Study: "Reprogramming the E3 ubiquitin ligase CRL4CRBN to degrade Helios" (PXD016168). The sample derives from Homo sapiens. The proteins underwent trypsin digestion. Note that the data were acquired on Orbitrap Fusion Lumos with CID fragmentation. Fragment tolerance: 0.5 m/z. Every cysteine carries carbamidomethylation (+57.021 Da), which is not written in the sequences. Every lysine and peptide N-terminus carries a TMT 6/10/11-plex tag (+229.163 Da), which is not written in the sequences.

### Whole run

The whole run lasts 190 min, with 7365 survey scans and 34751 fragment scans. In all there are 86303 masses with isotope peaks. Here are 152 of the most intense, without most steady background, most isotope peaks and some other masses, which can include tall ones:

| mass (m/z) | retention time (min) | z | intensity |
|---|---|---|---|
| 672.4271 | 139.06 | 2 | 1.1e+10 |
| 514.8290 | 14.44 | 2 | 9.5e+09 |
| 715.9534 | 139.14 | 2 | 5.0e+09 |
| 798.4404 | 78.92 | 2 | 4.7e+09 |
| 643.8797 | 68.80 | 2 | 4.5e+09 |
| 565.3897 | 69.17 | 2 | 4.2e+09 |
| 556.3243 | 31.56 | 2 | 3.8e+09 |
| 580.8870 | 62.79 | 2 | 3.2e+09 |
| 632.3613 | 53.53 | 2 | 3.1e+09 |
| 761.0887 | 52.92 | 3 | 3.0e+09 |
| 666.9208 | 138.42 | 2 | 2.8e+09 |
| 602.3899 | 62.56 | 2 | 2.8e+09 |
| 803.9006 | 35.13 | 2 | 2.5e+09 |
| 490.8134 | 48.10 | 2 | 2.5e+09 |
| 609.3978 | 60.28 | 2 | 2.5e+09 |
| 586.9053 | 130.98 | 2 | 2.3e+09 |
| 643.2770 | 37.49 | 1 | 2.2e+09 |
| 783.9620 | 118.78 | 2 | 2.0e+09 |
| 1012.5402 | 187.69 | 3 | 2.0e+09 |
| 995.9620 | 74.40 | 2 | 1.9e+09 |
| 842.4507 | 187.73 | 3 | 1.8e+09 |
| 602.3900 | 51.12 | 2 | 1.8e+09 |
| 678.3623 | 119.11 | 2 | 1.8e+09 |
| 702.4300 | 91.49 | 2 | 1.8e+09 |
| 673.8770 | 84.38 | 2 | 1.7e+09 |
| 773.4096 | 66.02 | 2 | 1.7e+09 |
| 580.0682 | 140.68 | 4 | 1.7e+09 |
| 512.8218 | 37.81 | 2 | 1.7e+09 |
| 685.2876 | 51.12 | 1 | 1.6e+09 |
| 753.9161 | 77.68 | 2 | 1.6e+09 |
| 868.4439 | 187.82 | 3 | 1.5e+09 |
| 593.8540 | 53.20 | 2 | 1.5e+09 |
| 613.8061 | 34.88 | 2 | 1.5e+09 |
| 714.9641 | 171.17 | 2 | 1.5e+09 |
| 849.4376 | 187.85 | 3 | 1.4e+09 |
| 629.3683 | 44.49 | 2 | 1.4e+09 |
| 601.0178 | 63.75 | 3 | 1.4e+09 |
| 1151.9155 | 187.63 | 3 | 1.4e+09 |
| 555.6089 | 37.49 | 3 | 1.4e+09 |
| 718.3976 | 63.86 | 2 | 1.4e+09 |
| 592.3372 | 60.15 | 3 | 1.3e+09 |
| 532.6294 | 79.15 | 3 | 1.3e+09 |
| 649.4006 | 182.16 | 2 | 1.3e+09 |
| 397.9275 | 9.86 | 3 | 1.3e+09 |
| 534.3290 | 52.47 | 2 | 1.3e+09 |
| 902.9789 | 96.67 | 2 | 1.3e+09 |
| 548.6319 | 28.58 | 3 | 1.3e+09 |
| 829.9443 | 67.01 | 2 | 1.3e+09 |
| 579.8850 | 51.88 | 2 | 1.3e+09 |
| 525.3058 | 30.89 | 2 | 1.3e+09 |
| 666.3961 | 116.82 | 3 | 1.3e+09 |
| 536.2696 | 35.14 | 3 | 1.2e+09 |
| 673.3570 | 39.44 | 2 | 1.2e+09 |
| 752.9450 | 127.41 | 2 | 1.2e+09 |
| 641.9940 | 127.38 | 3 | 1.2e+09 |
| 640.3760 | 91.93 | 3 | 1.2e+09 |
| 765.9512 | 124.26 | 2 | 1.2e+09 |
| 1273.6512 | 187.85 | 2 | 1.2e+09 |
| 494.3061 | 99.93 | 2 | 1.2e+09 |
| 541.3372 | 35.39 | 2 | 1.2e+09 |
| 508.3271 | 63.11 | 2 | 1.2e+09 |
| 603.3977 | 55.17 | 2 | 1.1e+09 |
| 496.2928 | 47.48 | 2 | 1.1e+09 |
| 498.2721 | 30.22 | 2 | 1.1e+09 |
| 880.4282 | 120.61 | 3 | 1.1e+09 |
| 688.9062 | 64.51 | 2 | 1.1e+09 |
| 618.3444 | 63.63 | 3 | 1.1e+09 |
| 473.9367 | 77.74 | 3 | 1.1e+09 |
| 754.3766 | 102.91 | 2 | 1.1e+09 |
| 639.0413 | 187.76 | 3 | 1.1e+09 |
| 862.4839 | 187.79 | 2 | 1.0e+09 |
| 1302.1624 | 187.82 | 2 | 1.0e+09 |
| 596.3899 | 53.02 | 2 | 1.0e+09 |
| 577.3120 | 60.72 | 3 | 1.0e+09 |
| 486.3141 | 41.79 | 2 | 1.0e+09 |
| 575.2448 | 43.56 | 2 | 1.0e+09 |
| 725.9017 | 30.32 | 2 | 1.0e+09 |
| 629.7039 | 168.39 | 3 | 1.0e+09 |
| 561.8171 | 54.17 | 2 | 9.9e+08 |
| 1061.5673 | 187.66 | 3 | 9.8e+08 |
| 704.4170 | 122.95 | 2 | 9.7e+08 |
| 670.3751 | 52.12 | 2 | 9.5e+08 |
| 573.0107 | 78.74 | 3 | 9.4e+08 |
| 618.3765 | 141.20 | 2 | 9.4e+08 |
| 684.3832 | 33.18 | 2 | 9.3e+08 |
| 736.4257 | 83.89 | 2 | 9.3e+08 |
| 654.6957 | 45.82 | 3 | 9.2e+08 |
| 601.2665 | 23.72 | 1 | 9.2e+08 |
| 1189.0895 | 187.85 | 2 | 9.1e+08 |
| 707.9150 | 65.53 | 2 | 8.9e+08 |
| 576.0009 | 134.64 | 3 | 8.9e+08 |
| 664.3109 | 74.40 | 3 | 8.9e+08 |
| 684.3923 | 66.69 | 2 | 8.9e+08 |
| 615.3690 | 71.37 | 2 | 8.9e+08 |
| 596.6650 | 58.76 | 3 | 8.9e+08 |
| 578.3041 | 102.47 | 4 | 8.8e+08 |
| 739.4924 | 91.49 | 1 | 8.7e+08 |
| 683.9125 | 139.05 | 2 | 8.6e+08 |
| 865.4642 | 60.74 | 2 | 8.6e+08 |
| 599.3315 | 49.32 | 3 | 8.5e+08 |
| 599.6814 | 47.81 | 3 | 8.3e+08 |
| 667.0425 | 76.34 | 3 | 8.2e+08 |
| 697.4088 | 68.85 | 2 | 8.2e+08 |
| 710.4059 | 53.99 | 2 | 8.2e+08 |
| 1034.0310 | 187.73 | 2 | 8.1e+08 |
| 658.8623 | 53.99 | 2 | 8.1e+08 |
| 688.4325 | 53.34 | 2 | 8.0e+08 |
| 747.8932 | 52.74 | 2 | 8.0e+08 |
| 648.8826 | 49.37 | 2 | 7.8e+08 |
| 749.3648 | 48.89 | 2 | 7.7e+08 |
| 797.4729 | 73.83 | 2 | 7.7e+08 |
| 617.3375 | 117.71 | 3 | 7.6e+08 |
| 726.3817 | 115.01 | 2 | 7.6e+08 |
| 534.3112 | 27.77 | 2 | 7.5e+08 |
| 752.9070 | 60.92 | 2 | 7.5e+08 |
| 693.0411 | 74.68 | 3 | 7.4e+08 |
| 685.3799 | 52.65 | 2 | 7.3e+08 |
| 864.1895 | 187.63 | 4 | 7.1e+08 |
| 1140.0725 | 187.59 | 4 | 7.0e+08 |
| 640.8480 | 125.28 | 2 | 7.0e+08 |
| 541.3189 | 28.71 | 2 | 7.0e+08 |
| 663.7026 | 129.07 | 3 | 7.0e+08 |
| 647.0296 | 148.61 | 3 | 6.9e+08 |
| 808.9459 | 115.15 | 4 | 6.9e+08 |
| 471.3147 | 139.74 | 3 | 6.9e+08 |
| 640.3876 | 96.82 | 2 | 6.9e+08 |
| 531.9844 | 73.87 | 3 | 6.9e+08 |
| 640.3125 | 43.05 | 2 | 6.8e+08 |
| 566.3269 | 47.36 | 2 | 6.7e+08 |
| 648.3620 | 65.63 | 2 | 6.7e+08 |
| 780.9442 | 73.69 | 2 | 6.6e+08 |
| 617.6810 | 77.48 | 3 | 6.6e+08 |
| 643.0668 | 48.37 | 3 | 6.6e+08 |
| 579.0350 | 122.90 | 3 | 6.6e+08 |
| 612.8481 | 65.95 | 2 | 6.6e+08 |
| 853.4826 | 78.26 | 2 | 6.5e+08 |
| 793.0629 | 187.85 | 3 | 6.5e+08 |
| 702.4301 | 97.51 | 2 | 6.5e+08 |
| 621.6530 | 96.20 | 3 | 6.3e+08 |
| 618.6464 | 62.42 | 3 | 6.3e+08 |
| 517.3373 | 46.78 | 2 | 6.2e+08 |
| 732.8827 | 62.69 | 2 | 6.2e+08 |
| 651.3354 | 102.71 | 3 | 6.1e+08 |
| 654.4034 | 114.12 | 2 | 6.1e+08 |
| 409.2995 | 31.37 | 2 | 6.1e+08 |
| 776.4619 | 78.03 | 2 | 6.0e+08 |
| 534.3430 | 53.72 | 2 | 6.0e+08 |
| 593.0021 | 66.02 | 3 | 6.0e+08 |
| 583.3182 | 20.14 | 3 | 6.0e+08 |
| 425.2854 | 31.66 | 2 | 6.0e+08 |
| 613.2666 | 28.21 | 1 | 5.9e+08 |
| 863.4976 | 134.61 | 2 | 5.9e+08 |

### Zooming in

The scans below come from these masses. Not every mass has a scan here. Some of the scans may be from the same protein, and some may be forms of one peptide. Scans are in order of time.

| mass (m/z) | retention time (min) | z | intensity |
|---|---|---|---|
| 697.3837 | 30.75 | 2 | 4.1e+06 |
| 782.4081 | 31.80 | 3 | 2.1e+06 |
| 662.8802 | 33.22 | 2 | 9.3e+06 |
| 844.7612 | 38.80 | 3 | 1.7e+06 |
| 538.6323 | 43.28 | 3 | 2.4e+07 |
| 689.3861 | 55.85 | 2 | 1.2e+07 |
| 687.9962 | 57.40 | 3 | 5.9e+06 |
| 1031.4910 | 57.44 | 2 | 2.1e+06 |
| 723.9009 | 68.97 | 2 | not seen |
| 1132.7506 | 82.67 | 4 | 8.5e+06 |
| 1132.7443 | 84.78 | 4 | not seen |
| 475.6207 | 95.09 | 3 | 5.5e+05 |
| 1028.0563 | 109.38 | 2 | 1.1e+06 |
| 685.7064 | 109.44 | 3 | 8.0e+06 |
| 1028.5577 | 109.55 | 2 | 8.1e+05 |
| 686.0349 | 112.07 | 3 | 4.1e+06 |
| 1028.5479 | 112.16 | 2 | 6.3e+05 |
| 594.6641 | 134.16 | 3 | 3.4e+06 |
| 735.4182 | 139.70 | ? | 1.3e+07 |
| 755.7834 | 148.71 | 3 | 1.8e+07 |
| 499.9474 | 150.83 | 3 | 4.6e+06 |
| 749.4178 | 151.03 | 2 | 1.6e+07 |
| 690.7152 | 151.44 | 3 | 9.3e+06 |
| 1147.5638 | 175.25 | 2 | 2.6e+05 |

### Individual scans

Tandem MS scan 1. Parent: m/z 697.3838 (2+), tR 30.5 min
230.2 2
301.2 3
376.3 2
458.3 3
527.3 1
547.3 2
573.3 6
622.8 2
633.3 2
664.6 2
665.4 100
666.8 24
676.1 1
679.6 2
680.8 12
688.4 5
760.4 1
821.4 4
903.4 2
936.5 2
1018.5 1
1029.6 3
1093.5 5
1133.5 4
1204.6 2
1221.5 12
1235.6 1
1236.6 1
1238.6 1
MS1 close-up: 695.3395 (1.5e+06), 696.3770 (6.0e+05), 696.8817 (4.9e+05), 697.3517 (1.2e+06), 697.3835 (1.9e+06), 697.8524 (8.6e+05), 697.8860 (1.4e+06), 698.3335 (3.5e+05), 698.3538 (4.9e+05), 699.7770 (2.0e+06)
Possible sequences:
1. APECM[+15.9949]ALK, 0.90
Peak assignments:
376.3: y1+
1093.5: y7+
547.3: y7++
301.2: b1+
527.3: b3+
1018.5: b7+
688.4: p-H2O++

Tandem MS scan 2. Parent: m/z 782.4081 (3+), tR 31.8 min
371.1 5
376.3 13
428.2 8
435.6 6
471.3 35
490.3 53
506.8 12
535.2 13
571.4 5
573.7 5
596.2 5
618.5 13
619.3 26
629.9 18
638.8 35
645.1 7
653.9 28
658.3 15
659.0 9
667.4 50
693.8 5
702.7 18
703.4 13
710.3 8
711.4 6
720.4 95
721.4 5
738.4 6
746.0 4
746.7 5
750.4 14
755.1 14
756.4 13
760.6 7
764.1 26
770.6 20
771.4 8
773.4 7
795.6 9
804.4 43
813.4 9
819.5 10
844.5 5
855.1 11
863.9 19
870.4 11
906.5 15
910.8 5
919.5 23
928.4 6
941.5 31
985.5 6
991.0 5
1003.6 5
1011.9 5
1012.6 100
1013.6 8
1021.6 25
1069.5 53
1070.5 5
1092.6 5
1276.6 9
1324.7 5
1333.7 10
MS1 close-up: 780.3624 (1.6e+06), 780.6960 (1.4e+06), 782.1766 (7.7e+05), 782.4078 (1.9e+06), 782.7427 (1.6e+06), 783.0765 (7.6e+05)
Possible sequences:
1. VGANGQNAAGPSADSVTENK, 0.99
Peak assignments:
376.3: y1+
490.3: y2+
619.3: y3+
720.4: y4+
819.5: y5+
906.5: y6+
1021.6: y7+
1092.6: y8+
1276.6: y10+
638.8: y10++
1333.7: y11+
667.4: y11++
702.7: y12++
795.6: y14++
571.4: b4+
756.4: b6+
870.4: b7+
941.5: b8+
471.3: b8++
1012.6: b9+
506.8: b9++
1069.5: b10+
535.2: b10++
1324.7: b13+
764.1: b15++
813.4: b16++
863.9: b17++
928.4: b18++
985.5: b19++
1003.6: y7-H2O+
629.9: y10-H2O++
658.3: y11-H2O++
693.8: y12-H2O++
618.5: b12-H2O++
653.9: b13-H2O++
755.1: b15-H2O++
804.4: b16-H2O++
855.1: b17-H2O++
919.5: b18-H2O++
721.4: y4+ isotope
1013.6: b9+ isotope
1070.5: b10+ isotope

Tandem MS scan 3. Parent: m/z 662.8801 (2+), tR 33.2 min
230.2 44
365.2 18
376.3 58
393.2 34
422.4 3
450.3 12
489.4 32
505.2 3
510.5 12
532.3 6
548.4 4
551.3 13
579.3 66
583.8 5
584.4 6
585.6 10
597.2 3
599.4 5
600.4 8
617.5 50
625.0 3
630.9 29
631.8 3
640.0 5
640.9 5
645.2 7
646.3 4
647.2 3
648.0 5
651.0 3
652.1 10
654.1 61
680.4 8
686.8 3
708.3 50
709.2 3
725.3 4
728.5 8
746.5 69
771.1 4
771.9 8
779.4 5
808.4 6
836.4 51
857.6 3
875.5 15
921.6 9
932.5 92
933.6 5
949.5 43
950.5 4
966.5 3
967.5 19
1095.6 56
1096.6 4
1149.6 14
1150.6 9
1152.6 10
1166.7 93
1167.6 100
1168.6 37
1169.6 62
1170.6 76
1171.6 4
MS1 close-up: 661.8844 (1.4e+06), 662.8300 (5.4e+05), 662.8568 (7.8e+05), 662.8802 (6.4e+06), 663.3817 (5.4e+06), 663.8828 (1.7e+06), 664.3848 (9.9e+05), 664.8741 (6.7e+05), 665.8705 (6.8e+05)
Possible sequences:
1. YGEEQLK, 0.99
Peak assignments:
376.3: y1+
489.4: y2+
617.5: y3+
746.5: y4+
875.5: y5+
932.5: y6+
393.2: b1+
450.3: b2+
579.3: b3+
708.3: b4+
836.4: b5+
949.5: b6+
599.4: y3-H2O+
600.4: y3-NH3+
728.5: y4-H2O+
857.6: y5-H2O+
365.2: a1+
551.3: a3+
680.4: a4+
808.4: a5+
921.6: a6+
654.1: p-H2O++
709.2: b4+ isotope
933.6: y6+ isotope
950.5: b6+ isotope

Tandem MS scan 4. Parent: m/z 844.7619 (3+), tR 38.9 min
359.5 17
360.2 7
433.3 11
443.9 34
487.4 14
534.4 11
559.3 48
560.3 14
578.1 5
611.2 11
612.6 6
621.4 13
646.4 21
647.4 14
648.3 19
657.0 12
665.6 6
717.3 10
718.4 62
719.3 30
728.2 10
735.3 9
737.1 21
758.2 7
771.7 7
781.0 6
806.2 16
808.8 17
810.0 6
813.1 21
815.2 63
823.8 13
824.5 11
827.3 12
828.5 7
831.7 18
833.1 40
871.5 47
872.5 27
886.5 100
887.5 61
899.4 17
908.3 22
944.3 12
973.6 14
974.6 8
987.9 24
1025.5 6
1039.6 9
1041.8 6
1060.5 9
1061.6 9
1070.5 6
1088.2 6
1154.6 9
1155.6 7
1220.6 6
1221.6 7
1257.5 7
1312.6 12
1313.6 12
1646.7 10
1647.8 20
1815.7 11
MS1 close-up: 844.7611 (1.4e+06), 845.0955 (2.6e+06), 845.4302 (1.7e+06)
Possible sequences:
1. ESISPQPADSACSSPAPSTGK, 0.99
Peak assignments:
433.3: y2+
534.4: y3+
621.4: y4+
718.4: y5+
360.2: y5++
886.5: y7+
443.9: y7++
973.6: y8+
487.4: y8++
1060.5: y9+
1220.6: y10+
611.2: y10++
831.7: y15++
944.3: y17++
987.9: y18++
559.3: b3+
871.5: b6+
1039.6: b8+
1154.6: b9+
1312.6: b11+
657.0: b11++
737.1: b12++
1646.7: b14+
823.8: b14++
908.3: b16++
612.6: b10-H2O++
815.2: b14-H2O++
646.4: b4+ or y11++
648.3: b11-H2O++ or b11-NH3++
560.3: b3+ isotope
719.3: y5+ isotope
887.5: y7+ isotope
974.6: y8+ isotope
1155.6: b9+ isotope
1313.6: b11+ isotope

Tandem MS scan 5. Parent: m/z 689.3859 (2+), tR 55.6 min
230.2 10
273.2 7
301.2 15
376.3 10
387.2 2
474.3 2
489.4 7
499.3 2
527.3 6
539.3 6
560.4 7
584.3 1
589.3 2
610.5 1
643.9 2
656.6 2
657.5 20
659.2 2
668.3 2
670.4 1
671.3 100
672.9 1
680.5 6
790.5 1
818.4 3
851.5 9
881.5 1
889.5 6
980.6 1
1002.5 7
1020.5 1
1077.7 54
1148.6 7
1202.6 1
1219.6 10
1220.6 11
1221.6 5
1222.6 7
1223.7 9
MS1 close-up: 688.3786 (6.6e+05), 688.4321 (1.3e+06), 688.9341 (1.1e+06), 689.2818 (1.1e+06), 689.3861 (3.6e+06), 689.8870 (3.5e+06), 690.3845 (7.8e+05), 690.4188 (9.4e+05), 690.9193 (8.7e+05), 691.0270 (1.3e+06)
Compared with scan 1, the neutral mass is about 16.00 Da lighter. Recurring here: scan 1's b1+, b3+ and y1+. Shifted by that mass, divided by the ion's charge: that scan's b7+ to 1002.5, y7+ to 1077.7, y7++ to 539.3.
Possible sequences:
1. APECMALK, 0.99
Peak assignments:
376.3: y1+
489.4: y2+
560.4: y3+
851.5: y5+
1077.7: y7+
539.3: y7++
301.2: b1+
527.3: b3+
818.4: b5+
889.5: b6+
1002.5: b7+
273.2: a1+
499.3: a3+
680.5: p-H2O++

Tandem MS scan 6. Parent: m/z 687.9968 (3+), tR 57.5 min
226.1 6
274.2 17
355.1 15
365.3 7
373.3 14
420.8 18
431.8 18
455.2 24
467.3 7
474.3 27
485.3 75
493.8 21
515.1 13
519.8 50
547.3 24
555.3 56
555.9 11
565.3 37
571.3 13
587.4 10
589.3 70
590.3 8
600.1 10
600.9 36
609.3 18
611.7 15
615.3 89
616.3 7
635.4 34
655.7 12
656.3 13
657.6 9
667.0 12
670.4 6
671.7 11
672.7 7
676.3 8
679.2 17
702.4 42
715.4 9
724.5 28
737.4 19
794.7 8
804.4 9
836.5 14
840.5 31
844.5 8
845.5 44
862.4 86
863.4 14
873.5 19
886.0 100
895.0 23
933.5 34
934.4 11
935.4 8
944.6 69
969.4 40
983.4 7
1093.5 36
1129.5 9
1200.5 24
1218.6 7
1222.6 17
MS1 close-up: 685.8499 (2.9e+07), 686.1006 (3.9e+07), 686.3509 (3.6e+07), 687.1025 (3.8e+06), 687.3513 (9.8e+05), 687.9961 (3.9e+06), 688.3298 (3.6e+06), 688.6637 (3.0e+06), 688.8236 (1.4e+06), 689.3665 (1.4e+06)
Possible sequences:
1. PQCPQECACLDTVVR, 0.99
Peak assignments:
274.2: y2+
373.3: y3+
474.3: y4+
589.3: y5+
702.4: y6+
862.4: y7+
431.8: y7++
933.5: y8+
467.3: y8++
1093.5: y9+
547.3: y9++
1222.6: y10+
611.7: y10++
676.3: y11++
724.5: y12++
804.4: y13++
455.2: b2+
615.3: b3+
840.5: b5+
420.8: b5++
969.4: b6+
485.3: b6++
1129.5: b7+
565.3: b7++
1200.5: b8+
600.9: b8++
737.4: b10++
794.7: b11++
845.5: b12++
895.0: b13++
944.6: b14++
571.3: y5-H2O+
844.5: y7-H2O+
667.0: y11-H2O++
715.4: y12-H2O++
836.5: b12-H2O++
886.0: b13-H2O++
587.4: a3+
590.3: y5+ isotope
616.3: b3+ isotope
863.4: y7+ isotope
934.4: y8+ isotope

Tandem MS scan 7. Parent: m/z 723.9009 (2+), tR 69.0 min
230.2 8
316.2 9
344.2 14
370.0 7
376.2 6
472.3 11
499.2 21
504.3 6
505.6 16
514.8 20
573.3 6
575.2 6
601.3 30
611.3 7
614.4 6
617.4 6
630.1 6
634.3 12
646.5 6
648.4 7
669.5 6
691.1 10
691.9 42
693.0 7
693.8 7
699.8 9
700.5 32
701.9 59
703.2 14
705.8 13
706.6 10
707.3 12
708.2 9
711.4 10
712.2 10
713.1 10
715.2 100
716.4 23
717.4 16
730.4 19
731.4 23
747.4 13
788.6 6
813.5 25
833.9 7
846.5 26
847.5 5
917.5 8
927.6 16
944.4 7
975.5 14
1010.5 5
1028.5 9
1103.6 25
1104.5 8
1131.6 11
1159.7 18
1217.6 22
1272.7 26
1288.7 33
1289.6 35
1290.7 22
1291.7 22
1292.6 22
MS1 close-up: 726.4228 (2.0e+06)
Possible sequences:
1. NQEVINTMLR, 0.99
Peak assignments:
634.3: y5+
747.4: y6+
846.5: y7+
975.5: y8+
1103.6: y9+
344.2: b1+
472.3: b2+
601.3: b3+
700.5: b4+
813.5: b5+
927.6: b6+
1028.5: b7+
1159.7: b8+
1272.7: b9+
617.4: y5-NH3+
730.4: y6-NH3+
1010.5: b7-H2O+
316.2: a1+
573.3: a3+
1131.6: a8+
715.2: p-H2O++
847.5: y7+ isotope
1104.5: y9+ isotope

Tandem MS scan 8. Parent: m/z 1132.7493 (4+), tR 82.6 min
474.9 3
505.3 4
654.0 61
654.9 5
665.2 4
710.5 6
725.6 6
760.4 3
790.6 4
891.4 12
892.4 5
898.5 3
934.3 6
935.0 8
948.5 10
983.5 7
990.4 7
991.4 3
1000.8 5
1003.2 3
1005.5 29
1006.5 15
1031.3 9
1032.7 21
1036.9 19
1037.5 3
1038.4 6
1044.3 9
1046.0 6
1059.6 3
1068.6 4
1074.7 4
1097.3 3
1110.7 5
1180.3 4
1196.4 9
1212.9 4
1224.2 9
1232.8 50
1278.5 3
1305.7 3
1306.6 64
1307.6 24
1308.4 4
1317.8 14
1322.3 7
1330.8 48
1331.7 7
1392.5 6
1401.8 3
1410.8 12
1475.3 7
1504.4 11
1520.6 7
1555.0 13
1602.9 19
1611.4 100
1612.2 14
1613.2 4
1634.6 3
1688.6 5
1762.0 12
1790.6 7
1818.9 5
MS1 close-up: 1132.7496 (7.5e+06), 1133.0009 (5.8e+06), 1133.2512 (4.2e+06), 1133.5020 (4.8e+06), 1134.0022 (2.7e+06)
Possible sequences:
1. SPCEGTECQNGANCVDQGNRPVCQCLPGFGGPECEK with an M+1 precursor, 0.75
2. SPCEGTECQNGANCVDQGN[+0.9840]RPVCQCLPGFGGPECEK, 0.15
Either deamidation, or the instrument picked a heavier isotope.
Peak assignments for the first candidate:
505.3: y2+
665.2: y3+
891.4: y5+
948.5: y6+
474.9: y6++
1005.5: y7+
1306.6: y10+
654.0: y10++
710.5: y11++
790.6: y12++
1032.7: y16++
1110.7: y17++
1196.4: y19++
1317.8: y21++
1504.4: y24++
1046.0: y26+++
760.4: b5+
990.4: b7+
1278.5: b9+
1392.5: b10+
1520.6: b12+
1634.6: b13+
1232.8: b20++
1330.8: b22++
1410.8: b23++
1555.0: b25++
1611.4: b26++
1762.0: b29++
1818.9: b31++
892.4: y5+ isotope
991.4: b7+ isotope
1006.5: y7+ isotope
1307.6: y10+ isotope

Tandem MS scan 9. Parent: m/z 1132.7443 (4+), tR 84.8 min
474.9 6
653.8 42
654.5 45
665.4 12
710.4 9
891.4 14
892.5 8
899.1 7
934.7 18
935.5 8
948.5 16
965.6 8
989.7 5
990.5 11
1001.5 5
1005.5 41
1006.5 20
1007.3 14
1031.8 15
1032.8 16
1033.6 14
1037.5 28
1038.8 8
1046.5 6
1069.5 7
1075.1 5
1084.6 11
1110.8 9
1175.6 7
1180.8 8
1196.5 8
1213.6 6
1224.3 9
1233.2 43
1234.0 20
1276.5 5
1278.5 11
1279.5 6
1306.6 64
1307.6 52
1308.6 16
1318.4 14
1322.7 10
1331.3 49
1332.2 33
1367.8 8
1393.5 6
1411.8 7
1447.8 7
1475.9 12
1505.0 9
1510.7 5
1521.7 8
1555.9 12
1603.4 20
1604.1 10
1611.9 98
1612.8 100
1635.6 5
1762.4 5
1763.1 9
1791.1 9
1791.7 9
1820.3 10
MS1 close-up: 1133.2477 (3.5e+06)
Possible sequences:
1. SPCEGTECQN[+0.9840]GANCVDQGNRPVCQCLPGFGGPECEK, 0.65
2. SPCEGTECQ[+0.9840]NGANCVDQGNRPVCQCLPGFGGPECEK, 0.05
The peaks do not settle the modification site.
Peak assignments for the first candidate:
665.4: y3+
891.4: y5+
948.5: y6+
474.9: y6++
1005.5: y7+
1306.6: y10+
653.8: y10++
710.4: y11++
934.7: y14++
1032.8: y16++
1110.8: y17++
1084.6: y27+++
990.5: b7+
1278.5: b9+
1393.5: b10+
1521.7: b12+
1635.6: b13+
1069.5: b17++
1233.2: b20++
1331.3: b22++
1611.9: b26++
1762.4: b29++
1791.1: b30++
892.5: y5+ isotope
1006.5: y7+ isotope
1279.5: b9+ isotope
1307.6: y10+ isotope

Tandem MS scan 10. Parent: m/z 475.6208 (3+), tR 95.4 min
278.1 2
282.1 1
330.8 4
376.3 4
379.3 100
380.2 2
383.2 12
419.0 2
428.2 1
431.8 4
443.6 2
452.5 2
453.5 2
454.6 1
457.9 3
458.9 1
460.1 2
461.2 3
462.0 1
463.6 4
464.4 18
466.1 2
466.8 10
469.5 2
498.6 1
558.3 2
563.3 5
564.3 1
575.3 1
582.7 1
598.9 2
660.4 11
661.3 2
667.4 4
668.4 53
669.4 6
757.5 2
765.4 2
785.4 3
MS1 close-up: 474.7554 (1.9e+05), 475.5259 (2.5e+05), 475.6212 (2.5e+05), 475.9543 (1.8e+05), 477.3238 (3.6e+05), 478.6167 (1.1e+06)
Possible sequences: none found

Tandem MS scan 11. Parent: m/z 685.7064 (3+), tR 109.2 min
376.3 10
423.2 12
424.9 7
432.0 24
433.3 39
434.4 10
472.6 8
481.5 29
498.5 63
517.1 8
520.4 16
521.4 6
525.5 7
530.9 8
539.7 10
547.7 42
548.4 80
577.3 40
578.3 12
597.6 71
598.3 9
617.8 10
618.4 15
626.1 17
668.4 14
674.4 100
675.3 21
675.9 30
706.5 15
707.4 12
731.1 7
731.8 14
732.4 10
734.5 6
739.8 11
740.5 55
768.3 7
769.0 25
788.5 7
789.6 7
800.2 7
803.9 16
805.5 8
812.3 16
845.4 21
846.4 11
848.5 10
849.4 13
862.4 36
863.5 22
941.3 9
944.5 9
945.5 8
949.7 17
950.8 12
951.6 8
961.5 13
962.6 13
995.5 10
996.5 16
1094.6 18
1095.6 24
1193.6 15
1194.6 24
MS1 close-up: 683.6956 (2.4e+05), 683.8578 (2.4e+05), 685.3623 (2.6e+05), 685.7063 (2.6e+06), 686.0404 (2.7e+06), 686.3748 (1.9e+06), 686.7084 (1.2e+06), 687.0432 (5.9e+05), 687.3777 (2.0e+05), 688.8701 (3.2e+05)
Possible sequences:
1. FGSNVNFVVGNNGSGK, 0.99
Peak assignments:
376.3: y1+
433.3: y2+
520.4: y3+
577.3: y4+
805.5: y6+
862.4: y7+
432.0: y7++
961.5: y8+
481.5: y8++
530.9: y9++
734.5: b5+
848.5: b6+
424.9: b6++
995.5: b7+
1094.6: b8+
547.7: b8++
1193.6: b9+
597.6: b9++
626.1: b10++
739.8: b12++
788.5: y6-NH3+
845.4: y7-NH3+
731.1: b12-H2O++
706.5: a5+
578.3: y4+ isotope
846.4: y7-NH3+ isotope
863.5: y7+ isotope

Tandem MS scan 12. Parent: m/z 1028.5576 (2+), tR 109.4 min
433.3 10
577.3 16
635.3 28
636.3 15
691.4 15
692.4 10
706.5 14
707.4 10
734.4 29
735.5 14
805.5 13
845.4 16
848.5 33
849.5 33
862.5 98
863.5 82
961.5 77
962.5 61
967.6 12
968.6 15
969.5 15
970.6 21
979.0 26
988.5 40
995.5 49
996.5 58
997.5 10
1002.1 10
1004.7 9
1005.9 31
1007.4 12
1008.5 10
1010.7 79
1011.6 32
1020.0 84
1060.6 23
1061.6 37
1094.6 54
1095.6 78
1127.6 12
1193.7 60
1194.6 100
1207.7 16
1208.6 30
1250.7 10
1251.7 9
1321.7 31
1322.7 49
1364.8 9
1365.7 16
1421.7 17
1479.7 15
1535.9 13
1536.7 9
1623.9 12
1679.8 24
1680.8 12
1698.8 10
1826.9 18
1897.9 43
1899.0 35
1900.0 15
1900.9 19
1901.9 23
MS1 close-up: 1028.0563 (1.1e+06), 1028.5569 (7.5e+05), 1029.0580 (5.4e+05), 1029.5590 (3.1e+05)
Possible sequences:
1. FGSNVNFVVGNNGSGK with an M+1 precursor, 0.70
2. FGSNVN[+0.9840]FVVGNNGSGK, 0.15
3. FGSNVNFVVGNN[+0.9840]GSGK, 0.05
Either deamidation, or the instrument picked a heavier isotope.
Peak assignments for the first candidate:
433.3: y2+
577.3: y4+
691.4: y5+
805.5: y6+
862.5: y7+
961.5: y8+
1060.6: y9+
1207.7: y10+
1321.7: y11+
635.3: b4+
734.4: b5+
848.5: b6+
995.5: b7+
1094.6: b8+
1193.7: b9+
1250.7: b10+
1364.8: b11+
1535.9: b13+
1679.8: b15+
845.4: y7-NH3+
706.5: a5+
636.3: b4+ isotope
735.5: b5+ isotope
1251.7: b10+ isotope
1536.7: b13+ isotope
1680.8: b15+ isotope

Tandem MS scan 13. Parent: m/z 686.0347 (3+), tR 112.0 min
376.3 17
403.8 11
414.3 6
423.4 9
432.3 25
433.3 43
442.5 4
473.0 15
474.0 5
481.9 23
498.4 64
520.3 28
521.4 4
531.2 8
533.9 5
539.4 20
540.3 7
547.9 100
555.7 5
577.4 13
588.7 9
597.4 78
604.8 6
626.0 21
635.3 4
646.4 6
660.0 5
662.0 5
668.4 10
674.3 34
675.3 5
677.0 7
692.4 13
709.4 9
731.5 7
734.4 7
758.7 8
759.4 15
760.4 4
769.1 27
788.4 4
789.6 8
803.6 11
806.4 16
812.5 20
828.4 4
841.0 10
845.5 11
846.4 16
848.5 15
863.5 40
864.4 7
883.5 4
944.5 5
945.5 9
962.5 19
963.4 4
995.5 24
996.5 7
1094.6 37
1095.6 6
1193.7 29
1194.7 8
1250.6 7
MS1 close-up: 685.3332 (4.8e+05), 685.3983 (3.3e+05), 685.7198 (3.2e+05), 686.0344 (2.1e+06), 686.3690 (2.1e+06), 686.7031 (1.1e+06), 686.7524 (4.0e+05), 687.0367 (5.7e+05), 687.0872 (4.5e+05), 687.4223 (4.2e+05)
Against scan 11, this peptide measures about 0.98 Da heavier. Recurring here: that scan's b10++, y1+, y2+, y3+, y4+, y7++, y8++ and y9++.
Possible sequences:
1. FGSNVNFVVGNN[+0.9840]GSGK, 0.98
Peak assignments:
376.3: y1+
433.3: y2+
520.3: y3+
577.4: y4+
692.4: y5+
806.4: y6+
403.8: y6++
863.5: y7+
432.3: y7++
962.5: y8+
481.9: y8++
531.2: y9++
604.8: y10++
662.0: y11++
521.4: b3+
635.3: b4+
734.4: b5+
848.5: b6+
995.5: b7+
498.4: b7++
1094.6: b8+
547.9: b8++
1193.7: b9+
597.4: b9++
1250.6: b10+
626.0: b10++
769.1: b13++
788.4: y6-H2O+
845.5: y7-H2O+
846.4: y7-NH3+
944.5: y8-H2O+
945.5: y8-NH3+
473.0: y8-H2O++
759.4: y13-H2O++
731.5: b12-H2O++
803.6: b14-H2O++ or y14-NH3++
864.4: y7+ isotope
963.4: y8+ isotope
996.5: b7+ isotope
1095.6: b8+ isotope
1194.7: b9+ isotope

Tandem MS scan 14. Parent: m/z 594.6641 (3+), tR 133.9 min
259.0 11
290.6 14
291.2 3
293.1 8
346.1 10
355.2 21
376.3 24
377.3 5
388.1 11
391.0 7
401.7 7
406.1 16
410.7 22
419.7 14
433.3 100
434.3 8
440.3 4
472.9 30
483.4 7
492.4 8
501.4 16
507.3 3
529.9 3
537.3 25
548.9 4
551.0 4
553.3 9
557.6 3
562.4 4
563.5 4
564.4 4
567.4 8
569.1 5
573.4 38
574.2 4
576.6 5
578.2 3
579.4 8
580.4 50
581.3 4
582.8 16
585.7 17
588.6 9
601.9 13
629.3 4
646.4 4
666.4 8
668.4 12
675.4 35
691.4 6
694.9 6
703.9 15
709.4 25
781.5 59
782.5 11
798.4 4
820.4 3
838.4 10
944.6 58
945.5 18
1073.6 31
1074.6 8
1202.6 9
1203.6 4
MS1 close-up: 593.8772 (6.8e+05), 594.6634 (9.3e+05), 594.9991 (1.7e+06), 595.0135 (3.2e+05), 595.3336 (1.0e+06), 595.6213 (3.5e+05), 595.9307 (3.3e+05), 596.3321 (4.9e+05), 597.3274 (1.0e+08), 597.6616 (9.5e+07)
Possible sequences:
1. PIIDLYEEM[+15.9949]GK, 0.99
Peak assignments:
376.3: y1+
433.3: y2+
580.4: y3+
290.6: y3++
709.4: y4+
355.2: y4++
838.4: y5+
419.7: y5++
501.4: y6++
440.3: b2+
553.3: b3+
668.4: b4+
781.5: b5+
944.6: b6+
472.9: b6++
1073.6: b7+
537.3: b7++
1202.6: b8+
601.9: b8++
675.4: b9++
703.9: b10++
562.4: y3-H2O+
691.4: y4-H2O+
820.4: y5-H2O+
410.7: y5-H2O++
666.4: b9-H2O++
694.9: b10-H2O++
588.6: p-H2O+++
377.3: y1+ isotope
434.3: y2+ isotope
581.3: y3+ isotope
782.5: b5+ isotope
945.5: b6+ isotope
1074.6: b7+ isotope
1203.6: b8+ isotope

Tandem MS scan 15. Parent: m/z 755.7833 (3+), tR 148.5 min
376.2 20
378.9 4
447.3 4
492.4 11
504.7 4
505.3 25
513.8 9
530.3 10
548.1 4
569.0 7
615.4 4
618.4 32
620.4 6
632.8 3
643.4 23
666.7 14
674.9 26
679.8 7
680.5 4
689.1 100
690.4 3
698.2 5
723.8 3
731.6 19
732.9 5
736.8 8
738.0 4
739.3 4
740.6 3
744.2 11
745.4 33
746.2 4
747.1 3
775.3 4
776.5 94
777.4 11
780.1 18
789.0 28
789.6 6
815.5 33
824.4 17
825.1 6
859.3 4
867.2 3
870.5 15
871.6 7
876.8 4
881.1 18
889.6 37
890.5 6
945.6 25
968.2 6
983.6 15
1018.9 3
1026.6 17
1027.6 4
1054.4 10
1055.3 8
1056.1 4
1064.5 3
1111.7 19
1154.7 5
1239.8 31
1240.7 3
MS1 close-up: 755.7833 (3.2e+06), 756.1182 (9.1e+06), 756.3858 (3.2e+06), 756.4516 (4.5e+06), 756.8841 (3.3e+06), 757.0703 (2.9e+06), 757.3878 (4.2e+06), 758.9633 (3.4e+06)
Possible sequences:
1. TAQILNLQQHLSALEK, 0.99
Peak assignments:
376.2: y1+
505.3: y2+
618.4: y3+
776.5: y5+
889.6: y6+
1026.6: y7+
513.8: y7++
1154.7: y8+
968.2: y15++
530.3: b3+
643.4: b4+
870.5: b6+
983.6: b7+
492.4: b7++
1111.7: b8+
1239.8: b9+
620.4: b9++
689.1: b10++
745.4: b11++
789.0: b12++
824.4: b13++
881.1: b14++
945.6: b15++
780.1: b12-H2O++
815.5: b13-H2O++
777.4: y5+ isotope
890.5: y6+ isotope
1027.6: y7+ isotope
1240.7: b9+ isotope

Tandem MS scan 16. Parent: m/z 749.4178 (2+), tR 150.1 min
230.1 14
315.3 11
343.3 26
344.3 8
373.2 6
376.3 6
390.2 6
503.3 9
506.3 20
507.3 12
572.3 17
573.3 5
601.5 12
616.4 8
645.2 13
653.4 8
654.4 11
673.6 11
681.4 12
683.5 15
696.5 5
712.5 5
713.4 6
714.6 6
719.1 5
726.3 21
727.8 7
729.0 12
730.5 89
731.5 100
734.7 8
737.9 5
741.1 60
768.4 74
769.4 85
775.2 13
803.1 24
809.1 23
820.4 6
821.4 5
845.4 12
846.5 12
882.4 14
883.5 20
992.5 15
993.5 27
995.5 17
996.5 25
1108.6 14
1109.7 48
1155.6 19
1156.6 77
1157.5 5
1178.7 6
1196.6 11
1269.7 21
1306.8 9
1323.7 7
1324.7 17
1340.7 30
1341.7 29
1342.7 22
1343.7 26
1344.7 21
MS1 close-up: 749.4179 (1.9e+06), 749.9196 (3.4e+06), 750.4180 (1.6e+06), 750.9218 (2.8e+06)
Possible sequences:
1. LYFDNLLSQR, 0.99
Peak assignments:
390.2: y3+
503.3: y4+
616.4: y5+
730.5: y6+
845.4: y7+
992.5: y8+
1155.6: y9+
343.3: b1+
506.3: b2+
653.4: b3+
768.4: b4+
882.4: b5+
995.5: b6+
1108.6: b7+
1323.7: b9+
373.2: y3-NH3+
712.5: y6-H2O+
713.4: y6-NH3+
1178.7: b8-NH3+
1306.8: b9-NH3+
315.3: a1+

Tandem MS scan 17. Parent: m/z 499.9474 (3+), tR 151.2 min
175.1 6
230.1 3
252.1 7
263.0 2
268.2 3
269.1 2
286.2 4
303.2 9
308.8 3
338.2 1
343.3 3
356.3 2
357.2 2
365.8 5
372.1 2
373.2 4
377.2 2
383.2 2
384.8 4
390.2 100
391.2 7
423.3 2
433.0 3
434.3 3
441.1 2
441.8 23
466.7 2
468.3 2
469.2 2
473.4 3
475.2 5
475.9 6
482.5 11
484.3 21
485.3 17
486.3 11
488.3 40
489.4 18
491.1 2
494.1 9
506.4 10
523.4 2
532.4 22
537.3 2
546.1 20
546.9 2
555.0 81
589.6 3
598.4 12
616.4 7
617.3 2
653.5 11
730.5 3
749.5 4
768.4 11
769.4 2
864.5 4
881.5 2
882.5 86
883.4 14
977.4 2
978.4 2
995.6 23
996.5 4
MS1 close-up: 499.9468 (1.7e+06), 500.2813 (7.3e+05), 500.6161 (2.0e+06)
Same neutral mass as scan 16, at another charge. The peaks in common include scan 16's b1+, b2+, b4+, b5+, b6+, y3+, y5+ and y6+.
Possible sequences:
1. LYFDNLLSQR, 0.99
Peak assignments:
175.1: y1+
303.2: y2+
390.2: y3+
616.4: y5+
308.8: y5++
730.5: y6+
365.8: y6++
343.3: b1+
506.4: b2+
768.4: b4+
882.5: b5+
441.8: b5++
995.6: b6+
555.0: b7++
286.2: y2-NH3+
373.2: y3-NH3+
488.3: b2-H2O+
864.5: b5-H2O+
546.1: b7-H2O++
598.4: b8++ or y5-H2O+
653.5: b3+ or b9-H2O++
494.1: p-H2O+++
391.2: y3+ isotope
489.4: b2-H2O+ isotope
617.3: y5+ isotope
769.4: b4+ isotope
883.4: b5+ isotope
996.5: b6+ isotope

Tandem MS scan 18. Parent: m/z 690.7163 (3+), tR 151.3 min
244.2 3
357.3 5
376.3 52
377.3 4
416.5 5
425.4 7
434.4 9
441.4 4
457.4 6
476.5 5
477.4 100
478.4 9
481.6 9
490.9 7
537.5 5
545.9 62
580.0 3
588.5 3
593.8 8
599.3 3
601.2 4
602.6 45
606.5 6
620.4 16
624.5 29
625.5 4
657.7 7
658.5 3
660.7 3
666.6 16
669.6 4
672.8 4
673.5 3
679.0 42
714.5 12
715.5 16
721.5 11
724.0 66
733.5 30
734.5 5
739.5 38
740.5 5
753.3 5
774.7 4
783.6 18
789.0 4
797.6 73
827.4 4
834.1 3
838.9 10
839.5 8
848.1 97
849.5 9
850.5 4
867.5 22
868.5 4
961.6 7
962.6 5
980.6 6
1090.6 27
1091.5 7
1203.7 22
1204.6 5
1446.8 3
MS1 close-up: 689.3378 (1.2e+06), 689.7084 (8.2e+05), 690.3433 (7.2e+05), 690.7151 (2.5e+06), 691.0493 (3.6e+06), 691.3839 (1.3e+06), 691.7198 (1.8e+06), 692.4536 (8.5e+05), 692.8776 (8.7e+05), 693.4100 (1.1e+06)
Possible sequences:
1. NLYINNELQDFTK, 0.99
Peak assignments:
376.3: y1+
477.4: y2+
624.5: y3+
739.5: y4+
867.5: y5+
434.4: y5++
980.6: y6+
490.9: y6++
669.6: y9++
457.4: b2+
620.4: b3+
733.5: b4+
961.6: b6+
481.6: b6++
1090.6: b7+
545.9: b7++
1203.7: b8+
602.6: b8++
666.6: b9++
1446.8: b10+
724.0: b10++
797.6: b11++
848.1: b12++
606.5: y3-H2O+
721.5: y4-H2O+
849.5: y5-H2O+
715.5: b4-H2O+
838.9: b12-H2O++
377.3: y1+ isotope
478.4: y2+ isotope
625.5: y3+ isotope
734.5: b4+ isotope
740.5: y4+ isotope
868.5: y5+ isotope
962.6: b6+ isotope
1091.5: b7+ isotope
1204.6: b8+ isotope

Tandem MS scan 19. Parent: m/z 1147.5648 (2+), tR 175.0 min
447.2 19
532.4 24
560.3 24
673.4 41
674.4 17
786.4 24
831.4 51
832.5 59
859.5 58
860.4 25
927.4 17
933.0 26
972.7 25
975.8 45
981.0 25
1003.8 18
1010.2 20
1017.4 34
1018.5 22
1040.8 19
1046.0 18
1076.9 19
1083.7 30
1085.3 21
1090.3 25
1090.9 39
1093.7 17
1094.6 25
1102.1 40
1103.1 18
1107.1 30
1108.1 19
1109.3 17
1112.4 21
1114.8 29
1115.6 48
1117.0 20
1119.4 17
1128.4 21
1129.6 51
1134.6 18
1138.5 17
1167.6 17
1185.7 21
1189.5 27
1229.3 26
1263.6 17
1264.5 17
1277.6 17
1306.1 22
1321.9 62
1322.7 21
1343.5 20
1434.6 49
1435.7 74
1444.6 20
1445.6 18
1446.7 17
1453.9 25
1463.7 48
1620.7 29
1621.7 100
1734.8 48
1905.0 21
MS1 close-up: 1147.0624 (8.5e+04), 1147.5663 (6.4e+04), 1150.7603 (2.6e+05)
Possible sequences:
1. CGIIGEIGCSWPLTESER with an M+1 precursor, 0.99
Peak assignments:
831.4: y7+
1017.4: y8+
1434.6: y12+
1620.7: y14+
447.2: b2+
560.3: b3+
673.4: b4+
859.5: b6+
1189.5: b9+
1444.6: b11-H2O+
532.4: a3+
674.4: b4+ isotope
860.4: b6+ isotope
1018.5: y8+ isotope
1445.6: b11-H2O+ isotope

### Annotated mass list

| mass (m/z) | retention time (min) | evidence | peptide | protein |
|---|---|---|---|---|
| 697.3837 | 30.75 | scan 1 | APECM[+15.9949]ALK | SMC6 |
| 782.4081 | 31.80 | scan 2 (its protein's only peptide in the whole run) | VGANGQNAAGPSADSVTENK | RC3H2 (rests on one peptide) |
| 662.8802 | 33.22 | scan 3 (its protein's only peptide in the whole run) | YGEEQLK | FCHO1 (rests on one peptide) |
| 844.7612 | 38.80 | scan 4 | ESISPQPADSACSSPAPSTGK | SENP6 |
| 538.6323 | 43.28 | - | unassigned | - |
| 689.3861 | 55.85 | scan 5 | APECMALK | SMC6 |
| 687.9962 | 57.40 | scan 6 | PQCPQECACLDTVVR | SLIT1 |
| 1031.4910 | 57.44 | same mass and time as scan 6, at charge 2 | PQCPQECACLDTVVR | SLIT1 |
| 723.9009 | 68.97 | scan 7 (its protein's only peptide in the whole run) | NQEVINTMLR | PDE8A (rests on one peptide) |
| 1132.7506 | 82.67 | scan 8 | SPCEGTECQNGANCVDQGNRPVCQCLPGFGGPECEK with an M+1 precursor (uncertain) | SLIT1 |
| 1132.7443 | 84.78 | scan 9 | SPCEGTECQN[+0.9840]GANCVDQGNRPVCQCLPGFGGPECEK (uncertain) | SLIT1, if the peptide is right |
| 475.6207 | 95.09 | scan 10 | unassigned | - |
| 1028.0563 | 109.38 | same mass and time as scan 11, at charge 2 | FGSNVNFVVGNNGSGK | SMC6 |
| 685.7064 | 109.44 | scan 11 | FGSNVNFVVGNNGSGK | SMC6 |
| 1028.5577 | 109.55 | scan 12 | FGSNVNFVVGNNGSGK with an M+1 precursor (uncertain) | SMC6 |
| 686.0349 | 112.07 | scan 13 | FGSNVNFVVGNN[+0.9840]GSGK | SMC6 |
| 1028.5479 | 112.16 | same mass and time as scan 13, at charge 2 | FGSNVNFVVGNN[+0.9840]GSGK | SMC6 |
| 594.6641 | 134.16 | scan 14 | PIIDLYEEM[+15.9949]GK | CMPK1 |
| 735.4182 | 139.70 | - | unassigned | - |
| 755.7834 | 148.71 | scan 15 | TAQILNLQQHLSALEK | SMC6 |
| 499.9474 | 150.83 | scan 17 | LYFDNLLSQR | SMC6 |
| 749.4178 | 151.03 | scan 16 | LYFDNLLSQR | SMC6 |
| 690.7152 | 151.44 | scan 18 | NLYINNELQDFTK | SLIT1 |
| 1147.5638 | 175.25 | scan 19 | CGIIGEIGCSWPLTESER with an M+1 precursor | PTER |

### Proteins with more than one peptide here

- Scans 1, 5, 11, 12, 13, 15, 16 and 17: 4 peptides of Structural maintenance of chromosomes protein 6 (SMC6, Q96SB8). These scans cover residues 67-82, 343-350, 679-694 and 943-952 of its 1091 residues.
- Scans 6, 8 and 18: 3 peptides of Slit homolog 1 protein (SLIT1, O75093). These scans cover residues 732-746, 1129-1164 and 1316-1328 of its 1534 residues. Scan 9 may belong here too.